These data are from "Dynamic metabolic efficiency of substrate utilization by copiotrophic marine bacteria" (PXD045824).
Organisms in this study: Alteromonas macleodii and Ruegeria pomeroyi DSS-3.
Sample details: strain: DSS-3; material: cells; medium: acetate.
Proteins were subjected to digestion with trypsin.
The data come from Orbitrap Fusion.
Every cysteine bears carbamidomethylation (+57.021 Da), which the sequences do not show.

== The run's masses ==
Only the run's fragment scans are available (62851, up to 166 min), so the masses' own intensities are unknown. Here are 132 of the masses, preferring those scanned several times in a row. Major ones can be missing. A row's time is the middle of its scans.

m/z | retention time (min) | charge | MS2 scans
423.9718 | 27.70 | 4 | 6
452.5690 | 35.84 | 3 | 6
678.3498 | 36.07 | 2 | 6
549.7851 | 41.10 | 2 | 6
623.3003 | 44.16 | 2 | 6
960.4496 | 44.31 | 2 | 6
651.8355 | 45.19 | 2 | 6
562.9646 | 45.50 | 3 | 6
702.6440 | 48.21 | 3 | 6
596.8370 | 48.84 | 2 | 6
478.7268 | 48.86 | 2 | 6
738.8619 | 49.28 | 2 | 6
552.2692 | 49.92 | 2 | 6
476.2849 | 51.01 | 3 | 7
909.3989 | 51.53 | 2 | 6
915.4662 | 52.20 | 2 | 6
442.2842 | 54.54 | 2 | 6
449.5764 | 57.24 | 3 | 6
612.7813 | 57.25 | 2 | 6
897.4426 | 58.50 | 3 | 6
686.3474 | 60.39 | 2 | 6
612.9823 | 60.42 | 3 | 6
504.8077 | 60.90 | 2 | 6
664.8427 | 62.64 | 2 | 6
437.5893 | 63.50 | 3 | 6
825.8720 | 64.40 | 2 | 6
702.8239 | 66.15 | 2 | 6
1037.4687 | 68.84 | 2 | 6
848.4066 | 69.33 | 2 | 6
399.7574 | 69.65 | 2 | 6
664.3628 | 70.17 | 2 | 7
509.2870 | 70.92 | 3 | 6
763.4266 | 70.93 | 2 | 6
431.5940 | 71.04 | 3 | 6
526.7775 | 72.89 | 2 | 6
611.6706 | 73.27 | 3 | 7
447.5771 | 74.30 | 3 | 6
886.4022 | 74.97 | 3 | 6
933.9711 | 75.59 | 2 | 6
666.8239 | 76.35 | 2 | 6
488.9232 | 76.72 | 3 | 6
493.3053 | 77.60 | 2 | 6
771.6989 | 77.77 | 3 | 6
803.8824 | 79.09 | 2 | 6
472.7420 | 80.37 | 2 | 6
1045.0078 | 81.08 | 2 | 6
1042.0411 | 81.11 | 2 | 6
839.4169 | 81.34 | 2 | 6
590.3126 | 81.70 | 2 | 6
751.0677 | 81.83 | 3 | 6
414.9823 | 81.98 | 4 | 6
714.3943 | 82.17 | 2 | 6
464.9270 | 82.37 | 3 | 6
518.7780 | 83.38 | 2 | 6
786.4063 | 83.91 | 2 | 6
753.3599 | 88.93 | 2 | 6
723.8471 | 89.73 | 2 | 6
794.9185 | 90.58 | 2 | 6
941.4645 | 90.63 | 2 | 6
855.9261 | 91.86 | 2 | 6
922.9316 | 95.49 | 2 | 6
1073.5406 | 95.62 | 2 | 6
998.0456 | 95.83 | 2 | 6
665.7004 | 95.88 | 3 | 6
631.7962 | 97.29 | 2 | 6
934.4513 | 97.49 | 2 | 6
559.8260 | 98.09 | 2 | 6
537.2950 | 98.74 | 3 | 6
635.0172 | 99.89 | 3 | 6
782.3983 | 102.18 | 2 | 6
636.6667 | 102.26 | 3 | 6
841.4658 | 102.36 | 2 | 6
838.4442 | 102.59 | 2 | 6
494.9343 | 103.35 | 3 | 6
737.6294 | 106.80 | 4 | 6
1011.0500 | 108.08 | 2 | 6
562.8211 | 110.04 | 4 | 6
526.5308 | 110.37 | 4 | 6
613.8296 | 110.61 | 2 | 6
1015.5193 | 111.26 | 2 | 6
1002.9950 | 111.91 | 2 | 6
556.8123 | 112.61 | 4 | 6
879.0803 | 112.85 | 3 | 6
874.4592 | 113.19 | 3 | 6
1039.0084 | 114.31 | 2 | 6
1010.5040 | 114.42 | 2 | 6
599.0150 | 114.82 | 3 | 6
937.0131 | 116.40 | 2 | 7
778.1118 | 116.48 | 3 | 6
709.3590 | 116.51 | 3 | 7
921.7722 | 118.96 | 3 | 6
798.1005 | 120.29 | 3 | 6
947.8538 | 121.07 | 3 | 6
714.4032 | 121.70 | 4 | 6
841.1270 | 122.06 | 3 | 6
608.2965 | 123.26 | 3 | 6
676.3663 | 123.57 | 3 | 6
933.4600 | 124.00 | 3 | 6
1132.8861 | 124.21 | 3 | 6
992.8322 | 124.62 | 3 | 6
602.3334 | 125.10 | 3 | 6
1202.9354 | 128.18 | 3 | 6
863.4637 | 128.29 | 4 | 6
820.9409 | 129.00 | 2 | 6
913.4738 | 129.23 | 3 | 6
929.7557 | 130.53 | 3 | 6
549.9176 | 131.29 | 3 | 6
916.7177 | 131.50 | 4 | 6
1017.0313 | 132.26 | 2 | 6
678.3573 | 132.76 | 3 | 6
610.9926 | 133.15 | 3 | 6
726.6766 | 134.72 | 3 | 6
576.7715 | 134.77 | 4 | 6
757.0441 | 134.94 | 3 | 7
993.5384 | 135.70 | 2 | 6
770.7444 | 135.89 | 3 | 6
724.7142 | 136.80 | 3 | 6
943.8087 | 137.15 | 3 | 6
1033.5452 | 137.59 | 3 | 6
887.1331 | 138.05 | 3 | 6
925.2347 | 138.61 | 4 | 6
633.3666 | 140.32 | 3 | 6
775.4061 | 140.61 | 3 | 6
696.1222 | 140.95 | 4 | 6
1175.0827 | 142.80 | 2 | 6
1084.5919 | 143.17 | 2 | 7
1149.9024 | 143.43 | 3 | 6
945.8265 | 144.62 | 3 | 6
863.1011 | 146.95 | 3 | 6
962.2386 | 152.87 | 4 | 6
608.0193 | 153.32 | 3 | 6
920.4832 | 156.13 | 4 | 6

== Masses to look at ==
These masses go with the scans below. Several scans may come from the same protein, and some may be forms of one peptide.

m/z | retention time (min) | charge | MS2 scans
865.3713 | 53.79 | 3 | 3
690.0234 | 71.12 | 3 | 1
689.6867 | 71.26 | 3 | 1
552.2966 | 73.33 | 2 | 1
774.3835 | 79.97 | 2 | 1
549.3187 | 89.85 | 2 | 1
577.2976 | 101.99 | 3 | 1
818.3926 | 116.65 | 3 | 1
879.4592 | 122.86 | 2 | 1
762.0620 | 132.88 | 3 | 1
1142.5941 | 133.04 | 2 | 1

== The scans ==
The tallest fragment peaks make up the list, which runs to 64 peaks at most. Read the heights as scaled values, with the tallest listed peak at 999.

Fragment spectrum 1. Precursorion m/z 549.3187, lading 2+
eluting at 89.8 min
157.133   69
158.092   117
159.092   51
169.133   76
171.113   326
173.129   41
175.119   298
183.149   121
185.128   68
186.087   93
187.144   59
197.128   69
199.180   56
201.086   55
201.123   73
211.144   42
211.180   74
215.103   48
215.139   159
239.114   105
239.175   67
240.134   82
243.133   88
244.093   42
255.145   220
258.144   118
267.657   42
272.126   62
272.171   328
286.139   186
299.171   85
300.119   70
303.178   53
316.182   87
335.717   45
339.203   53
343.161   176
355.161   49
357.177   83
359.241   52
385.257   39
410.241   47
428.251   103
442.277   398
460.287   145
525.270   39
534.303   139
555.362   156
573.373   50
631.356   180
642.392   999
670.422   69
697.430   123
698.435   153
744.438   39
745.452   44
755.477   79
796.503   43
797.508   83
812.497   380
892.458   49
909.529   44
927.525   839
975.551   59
Proposed sequence: AVDGISIGIPR (0.99)
Protein: Oligopeptide ABC transporter, ATP-binding protein (SPO0702, Q5LVJ9)
Matched peaks: 175.119 y_1, 272.171 y_2, 385.257 y_3, 442.277 y_4, 555.362 y_5, 642.392 y_6, 755.477 y_7, 812.497 y_8, 927.525 y_9, 171.113 b_2, 286.139 b_3, 343.161 b_4, 158.092 y_1-NH3, 255.145 y_2-NH3, 525.270 b_6-H2O, 258.144 a_3, 173.129 internal IS-CO, 183.149 internal IP-CO, 201.123 internal IS, 211.144 internal IP, 215.103 internal VD, 272.126 internal VDG
Probable co-eluting peptide: NAIVPQLLAR (2+), giving 186.087 b_2, 299.171 b_3, 359.241 y_3, 697.430 y_6, 796.503 y_7

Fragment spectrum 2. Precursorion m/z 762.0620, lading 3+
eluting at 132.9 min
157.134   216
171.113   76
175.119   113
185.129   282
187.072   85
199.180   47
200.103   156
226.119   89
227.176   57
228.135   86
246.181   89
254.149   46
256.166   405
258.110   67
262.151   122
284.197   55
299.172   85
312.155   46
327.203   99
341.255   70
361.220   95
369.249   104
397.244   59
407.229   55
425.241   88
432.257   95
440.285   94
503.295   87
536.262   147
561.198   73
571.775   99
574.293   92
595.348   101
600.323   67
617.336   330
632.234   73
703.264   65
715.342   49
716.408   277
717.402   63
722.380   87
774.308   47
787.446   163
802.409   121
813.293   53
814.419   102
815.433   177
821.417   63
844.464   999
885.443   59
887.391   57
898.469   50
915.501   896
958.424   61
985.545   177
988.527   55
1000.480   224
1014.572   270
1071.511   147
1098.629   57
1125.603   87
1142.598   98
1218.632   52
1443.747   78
Proposed sequence: ALALACDVADAAQVAGAVNAAVSR (0.99)
Protein: 20-beta-hydroxysteroid dehydrogenase, putative (SPO3440, Q5LMX2)
Matched peaks: 175.119 y_1, 262.151 y_2, 361.220 y_3, 432.257 y_4, 503.295 y_5, 617.336 y_6, 716.408 y_7, 787.446 y_8, 844.464 y_9, 915.501 y_10, 1014.572 y_11, 185.129 b_2, 256.166 b_3, 369.249 b_4, 440.285 b_5, 600.323 b_6, 715.342 b_7, 814.419 b_8, 885.443 b_9, 1000.480 b_10, 1071.511 b_11, 898.469 y_10-NH3, 1125.603 y_12-NH3, 157.134 a_2, 341.255 a_4, 171.113 internal VA, 187.072 internal AD, 200.103 internal AQ, 228.135 internal QV, 258.110 internal ADA, 299.172 internal AQV

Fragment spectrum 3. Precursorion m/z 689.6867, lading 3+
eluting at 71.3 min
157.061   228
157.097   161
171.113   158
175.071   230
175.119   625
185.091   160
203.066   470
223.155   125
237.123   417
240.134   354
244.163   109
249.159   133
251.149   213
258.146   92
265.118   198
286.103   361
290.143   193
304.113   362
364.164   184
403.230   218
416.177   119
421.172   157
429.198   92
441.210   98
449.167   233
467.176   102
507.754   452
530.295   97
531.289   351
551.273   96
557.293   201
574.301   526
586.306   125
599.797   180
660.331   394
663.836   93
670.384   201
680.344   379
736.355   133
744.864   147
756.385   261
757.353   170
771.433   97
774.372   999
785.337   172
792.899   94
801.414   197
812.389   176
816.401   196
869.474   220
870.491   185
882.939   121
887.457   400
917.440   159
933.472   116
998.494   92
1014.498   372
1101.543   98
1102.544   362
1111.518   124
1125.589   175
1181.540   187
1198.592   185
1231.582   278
Proposed sequence: AQKLEGEIPSPTNQPLGCK (0.99)
Protein: Oligopeptide ABC transporter, ATP-binding protein (SPO0702, Q5LVJ9)
Matched peaks: 364.164 y_3, 574.301 y_5, 816.401 y_7, 917.440 y_8, 1014.498 y_9, 507.754 y_9++, 1101.543 y_10, 551.273 y_10++, 1198.592 y_11, 599.797 y_11++, 998.494 y_18++, 756.385 b_7, 869.474 b_8, 1181.540 y_11-NH3, 429.198 internal LEGE, 441.210 internal PTNQ
Probable co-eluting peptide: SDTYIEKESQINEQIDR (3+), giving 175.119 y_1, 203.066 b_2, 290.143 y_2, 304.113 b_3, 403.230 y_3, 467.176 b_4, 531.289 y_4, 660.331 y_5, 774.372 y_6, 887.457 y_7, 1102.544 y_9, 1231.582 y_10

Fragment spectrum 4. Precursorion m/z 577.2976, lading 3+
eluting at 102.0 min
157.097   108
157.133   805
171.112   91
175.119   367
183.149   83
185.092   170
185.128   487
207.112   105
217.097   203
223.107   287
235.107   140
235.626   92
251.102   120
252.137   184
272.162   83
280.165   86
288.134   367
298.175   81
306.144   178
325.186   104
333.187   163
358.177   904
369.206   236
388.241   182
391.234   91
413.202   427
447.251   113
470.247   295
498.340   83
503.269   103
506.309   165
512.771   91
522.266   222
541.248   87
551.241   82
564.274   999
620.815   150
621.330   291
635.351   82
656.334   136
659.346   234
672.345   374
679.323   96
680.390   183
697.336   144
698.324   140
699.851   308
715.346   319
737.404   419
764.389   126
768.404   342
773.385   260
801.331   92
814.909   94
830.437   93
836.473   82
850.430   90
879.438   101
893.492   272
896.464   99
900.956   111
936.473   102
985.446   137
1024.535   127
Proposed sequence: ALFSAIPSLDPDDRGR (0.99)
Protein: Oligopeptide ABC transporter, ATP-binding protein (SPO0702, Q5LVJ9)
Matched peaks: 175.119 y_1, 388.241 y_3, 503.269 y_4, 252.137 y_4++, 715.346 y_6, 358.177 y_6++, 564.274 y_10++, 620.815 y_11++, 656.334 y_12++, 699.851 y_13++, 773.385 y_14++, 185.128 b_2, 697.336 y_6-H2O, 698.324 y_6-NH3, 157.133 a_2, 157.097 internal PS-CO, 185.092 internal PS, 207.112 internal FS-CO, 217.097 internal FS-H2O, 235.107 internal FS, 272.162 internal SAI, 280.165 internal IPS-H2O, 288.134 internal FSA-H2O, 298.175 internal IPS, 306.144 internal FSA, 413.202 internal PSLD

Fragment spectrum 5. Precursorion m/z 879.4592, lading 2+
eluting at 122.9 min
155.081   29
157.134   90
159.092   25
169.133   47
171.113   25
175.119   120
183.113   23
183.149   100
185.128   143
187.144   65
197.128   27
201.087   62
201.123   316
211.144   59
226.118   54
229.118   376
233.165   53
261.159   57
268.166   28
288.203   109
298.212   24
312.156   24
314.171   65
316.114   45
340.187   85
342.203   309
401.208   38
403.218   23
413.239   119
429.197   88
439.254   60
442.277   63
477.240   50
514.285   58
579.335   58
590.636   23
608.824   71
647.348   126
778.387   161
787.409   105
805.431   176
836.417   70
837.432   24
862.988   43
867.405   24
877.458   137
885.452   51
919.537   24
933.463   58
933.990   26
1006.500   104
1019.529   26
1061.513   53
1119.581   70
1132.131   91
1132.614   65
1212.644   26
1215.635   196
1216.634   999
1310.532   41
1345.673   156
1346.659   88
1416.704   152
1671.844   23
Proposed sequence: DIIAEPLEVMGLTNSR (0.99)
Protein: Oligopeptide ABC transporter, ATP-binding protein (SPO0702, Q5LVJ9)
Matched peaks: 175.119 y_1, 477.240 y_4, 647.348 y_6, 778.387 y_7, 877.458 y_8, 1006.500 y_9, 1119.581 y_10, 1216.634 y_11, 608.824 y_11++, 1345.673 y_12, 1416.704 y_13, 229.118 b_2, 342.203 b_3, 413.239 b_4, 201.123 a_2, 157.134 internal IA-CO, 171.113 internal GL, 183.149 internal PL-CO, 185.128 internal IA, 201.087 internal AE, 211.144 internal PL, 298.212 internal IIA, 314.171 internal IAE, 340.187 internal EPL, 439.254 internal PLEV

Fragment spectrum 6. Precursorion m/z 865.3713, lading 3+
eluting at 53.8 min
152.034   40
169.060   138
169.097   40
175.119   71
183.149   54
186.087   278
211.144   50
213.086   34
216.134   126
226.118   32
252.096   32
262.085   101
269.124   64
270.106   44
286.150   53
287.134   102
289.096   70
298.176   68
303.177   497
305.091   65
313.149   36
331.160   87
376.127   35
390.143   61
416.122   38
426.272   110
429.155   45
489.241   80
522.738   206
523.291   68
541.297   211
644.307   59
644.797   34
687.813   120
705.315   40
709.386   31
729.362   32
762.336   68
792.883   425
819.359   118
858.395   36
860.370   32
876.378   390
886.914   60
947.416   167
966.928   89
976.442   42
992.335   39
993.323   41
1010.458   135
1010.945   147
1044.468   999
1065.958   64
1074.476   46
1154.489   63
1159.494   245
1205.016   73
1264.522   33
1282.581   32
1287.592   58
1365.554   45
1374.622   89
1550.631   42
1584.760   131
Proposed sequence: GQTCQSCGMPLSKDPAGGGSEADGAR (0.99)
Protein: Putative zinc ribbon domain-containing protein (SPO0961, Q5LUU1)
Matched peaks: 175.119 y_1, 303.177 y_3, 489.241 y_5, 705.315 y_7, 762.336 y_8, 819.359 y_9, 876.378 y_10, 947.416 y_11, 1044.468 y_12, 522.738 y_12++, 1159.494 y_13, 1287.592 y_14, 1374.622 y_15, 687.813 y_15++, 1584.760 y_17, 792.883 y_17++, 858.395 y_18++, 886.914 y_19++, 966.928 y_20++, 1074.476 y_22++, 1154.489 y_23++, 1205.016 y_24++, 186.087 b_2, 287.134 b_3, 1550.631 b_14, 286.150 y_3-NH3, 1065.958 y_22-NH3++, 169.060 b_2-NH3, 269.124 b_3-H2O, 270.106 b_3-NH3, 429.155 b_4-H2O, 992.335 b_9-H2O, 993.323 b_9-NH3, 169.097 internal PA, 183.149 internal PL-CO, 211.144 internal PL, 213.086 internal DP, 216.134 internal SK, 226.118 internal PAG, 262.085 internal TC, 289.096 internal CQ, 298.176 internal PLS, 305.091 internal SCG, 313.149 internal SKD-H2O, 331.160 internal SKD, 376.127 internal CQS, 390.143 internal QTC, 426.272 internal PLSK, 541.297 internal PLSKD

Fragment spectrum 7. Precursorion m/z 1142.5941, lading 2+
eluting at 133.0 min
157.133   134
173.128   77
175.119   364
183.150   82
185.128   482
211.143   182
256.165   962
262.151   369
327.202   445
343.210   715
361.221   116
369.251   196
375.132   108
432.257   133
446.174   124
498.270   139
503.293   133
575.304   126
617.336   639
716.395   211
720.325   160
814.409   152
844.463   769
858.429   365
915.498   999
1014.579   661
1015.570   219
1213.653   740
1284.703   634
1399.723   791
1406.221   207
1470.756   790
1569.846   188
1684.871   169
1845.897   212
The same neutral mass as scan 2, in a different charge state and at about the same time. Shared peaks include scan 2's y_3, y_4, y_5, y_6, y_7, y_9, y_10 and y_11.
Proposed sequence: ALALACDVADAAQVAGAVNAAVSR (0.99)
Protein: 20-beta-hydroxysteroid dehydrogenase, putative (SPO3440, Q5LMX2)
Matched peaks: 175.119 y_1, 262.151 y_2, 361.221 y_3, 432.257 y_4, 503.293 y_5, 617.336 y_6, 716.395 y_7, 844.463 y_9, 915.498 y_10, 1014.579 y_11, 1213.653 y_13, 1284.703 y_14, 1399.723 y_15, 1470.756 y_16, 1569.846 y_17, 1684.871 y_18, 185.128 b_2, 256.165 b_3, 369.251 b_4, 814.409 b_8, 343.210 y_3-H2O, 157.133 a_2, 375.132 internal CDV

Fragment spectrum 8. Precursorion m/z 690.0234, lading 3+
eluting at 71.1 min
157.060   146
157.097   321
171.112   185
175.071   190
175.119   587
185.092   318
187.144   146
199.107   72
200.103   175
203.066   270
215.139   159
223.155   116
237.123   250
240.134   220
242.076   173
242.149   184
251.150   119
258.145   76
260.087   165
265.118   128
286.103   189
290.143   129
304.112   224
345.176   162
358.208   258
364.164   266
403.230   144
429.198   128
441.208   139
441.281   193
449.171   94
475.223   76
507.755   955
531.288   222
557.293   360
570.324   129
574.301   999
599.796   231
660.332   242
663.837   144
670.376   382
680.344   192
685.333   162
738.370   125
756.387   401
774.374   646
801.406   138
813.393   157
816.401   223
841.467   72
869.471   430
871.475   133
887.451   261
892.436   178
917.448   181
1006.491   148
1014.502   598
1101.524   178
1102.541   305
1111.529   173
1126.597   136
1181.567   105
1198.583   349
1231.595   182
Proposed sequence: AQKLEGEIPSPTNQPLGCK with an M+1 precursor (0.99)
Protein: Oligopeptide ABC transporter, ATP-binding protein (SPO0702, Q5LVJ9)
Matched peaks: 364.164 y_3, 574.301 y_5, 816.401 y_7, 917.448 y_8, 1014.502 y_9, 507.755 y_9++, 1101.524 y_10, 1198.583 y_11, 599.796 y_11++, 200.103 b_2, 441.281 b_4, 570.324 b_5, 756.387 b_7, 869.471 b_8, 685.333 y_6-NH3, 1181.567 y_11-NH3, 738.370 b_7-H2O, 429.198 internal LEGE, 441.208 internal PTNQ

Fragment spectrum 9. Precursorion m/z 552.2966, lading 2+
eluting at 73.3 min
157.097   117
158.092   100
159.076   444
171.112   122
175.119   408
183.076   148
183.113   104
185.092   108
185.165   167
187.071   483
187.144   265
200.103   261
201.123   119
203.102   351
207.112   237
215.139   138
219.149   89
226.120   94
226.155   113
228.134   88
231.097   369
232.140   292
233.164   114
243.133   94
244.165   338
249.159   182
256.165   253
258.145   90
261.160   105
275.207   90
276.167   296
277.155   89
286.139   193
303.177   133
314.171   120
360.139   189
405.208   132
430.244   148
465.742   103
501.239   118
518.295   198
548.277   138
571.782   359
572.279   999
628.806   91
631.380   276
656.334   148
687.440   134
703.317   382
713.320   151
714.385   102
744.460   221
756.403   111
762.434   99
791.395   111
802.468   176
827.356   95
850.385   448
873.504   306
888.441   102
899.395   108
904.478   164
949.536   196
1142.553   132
Proposed sequence: TEELLIETR (0.90)
Protein: Oligopeptide ABC transporter, ATP-binding protein (SPO0702, Q5LVJ9)
Matched peaks: 175.119 y_1, 276.167 y_2, 405.208 y_3, 518.295 y_4, 631.380 y_5, 744.460 y_6, 873.504 y_7, 231.097 b_2, 360.139 b_3, 158.092 y_1-NH3, 203.102 a_2

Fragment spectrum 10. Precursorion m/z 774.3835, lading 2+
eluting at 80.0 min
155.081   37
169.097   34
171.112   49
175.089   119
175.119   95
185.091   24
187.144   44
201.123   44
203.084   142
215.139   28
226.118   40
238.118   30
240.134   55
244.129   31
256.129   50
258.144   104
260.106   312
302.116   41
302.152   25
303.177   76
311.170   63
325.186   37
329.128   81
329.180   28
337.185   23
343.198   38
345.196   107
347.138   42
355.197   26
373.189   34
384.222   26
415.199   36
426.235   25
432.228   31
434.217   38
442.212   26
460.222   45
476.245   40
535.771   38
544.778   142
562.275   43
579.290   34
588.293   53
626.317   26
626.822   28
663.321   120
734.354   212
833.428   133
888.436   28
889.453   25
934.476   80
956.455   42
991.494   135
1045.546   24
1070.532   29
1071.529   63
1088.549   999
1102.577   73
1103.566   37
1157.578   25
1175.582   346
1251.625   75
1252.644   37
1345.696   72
Proposed sequence: AMGLSPGTVATQMQR (0.99)
Protein: 20-beta-hydroxysteroid dehydrogenase, putative (SPO3440, Q5LMX2)
Matched peaks: 175.119 y_1, 303.177 y_2, 434.217 y_3, 562.275 y_4, 663.321 y_5, 734.354 y_6, 833.428 y_7, 934.476 y_8, 991.494 y_9, 1088.549 y_10, 544.778 y_10++, 1175.582 y_11, 588.293 y_11++, 1345.696 y_13, 203.084 b_2, 260.106 b_3, 373.189 b_4, 460.222 b_5, 1070.532 y_10-H2O, 1071.529 y_10-NH3, 535.771 y_10-H2O++, 1157.578 y_11-H2O, 579.290 y_11-H2O++, 442.212 b_5-H2O, 175.089 a_2, 345.196 a_4, 432.228 a_5, 155.081 internal PG, 171.112 internal GL, 185.091 internal SP, 201.123 internal LS, 238.118 internal PGT-H2O, 240.134 internal GLS-H2O, 256.129 internal PGT, 258.144 internal GLS, 302.152 internal MGL, 329.180 internal GTVA, 355.197 internal GLSP, 426.235 internal PGTVA

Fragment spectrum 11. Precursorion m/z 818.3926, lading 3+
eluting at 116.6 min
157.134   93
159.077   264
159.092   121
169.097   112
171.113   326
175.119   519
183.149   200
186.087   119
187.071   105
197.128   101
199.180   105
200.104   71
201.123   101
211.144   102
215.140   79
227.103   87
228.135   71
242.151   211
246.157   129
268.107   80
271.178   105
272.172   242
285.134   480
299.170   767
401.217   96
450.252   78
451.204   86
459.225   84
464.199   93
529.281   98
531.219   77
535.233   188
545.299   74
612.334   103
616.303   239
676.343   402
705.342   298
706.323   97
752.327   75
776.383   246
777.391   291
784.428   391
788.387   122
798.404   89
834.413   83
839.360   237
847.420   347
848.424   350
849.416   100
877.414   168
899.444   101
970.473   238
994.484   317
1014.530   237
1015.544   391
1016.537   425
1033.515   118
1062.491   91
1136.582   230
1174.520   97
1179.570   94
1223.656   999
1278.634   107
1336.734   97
Proposed sequence: not identified

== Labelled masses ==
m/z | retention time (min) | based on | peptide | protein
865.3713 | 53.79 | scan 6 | GQTCQSCGMPLSKDPAGGGSEADGAR | Putative zinc ribbon domain-containing protein (Q5LUU1)
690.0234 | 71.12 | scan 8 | AQKLEGEIPSPTNQPLGCK with an M+1 precursor | Oligopeptide ABC transporter, ATP-binding protein (Q5LVJ9)
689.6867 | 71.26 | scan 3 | AQKLEGEIPSPTNQPLGCK | Oligopeptide ABC transporter, ATP-binding protein (Q5LVJ9)
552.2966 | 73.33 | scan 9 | TEELLIETR | Oligopeptide ABC transporter, ATP-binding protein (Q5LVJ9)
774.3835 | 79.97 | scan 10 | AMGLSPGTVATQMQR | 20-beta-hydroxysteroid dehydrogenase, putative (Q5LMX2)
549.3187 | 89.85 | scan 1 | AVDGISIGIPR | Oligopeptide ABC transporter, ATP-binding protein (Q5LVJ9)
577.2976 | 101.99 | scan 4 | ALFSAIPSLDPDDRGR | Oligopeptide ABC transporter, ATP-binding protein (Q5LVJ9)
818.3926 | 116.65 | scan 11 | no label | -
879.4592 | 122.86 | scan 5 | DIIAEPLEVMGLTNSR | Oligopeptide ABC transporter, ATP-binding protein (Q5LVJ9)
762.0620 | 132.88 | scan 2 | ALALACDVADAAQVAGAVNAAVSR | 20-beta-hydroxysteroid dehydrogenase, putative (Q5LMX2)
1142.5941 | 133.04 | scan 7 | ALALACDVADAAQVAGAVNAAVSR | 20-beta-hydroxysteroid dehydrogenase, putative (Q5LMX2)

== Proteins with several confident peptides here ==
- Scans 1, 3, 4, 5, 8 and 9: 5 peptides of Oligopeptide ABC transporter, ATP-binding protein (SPO0702, Q5LVJ9). These scans cover residues 2-10, 30-40, 117-132 and 258-292 of its 328 residues.
- Scans 2, 7 and 10: 2 peptides of 20-beta-hydroxysteroid dehydrogenase, putative (SPO3440, Q5LMX2). These scans cover residues 54-77 and 178-192 of its 250 residues.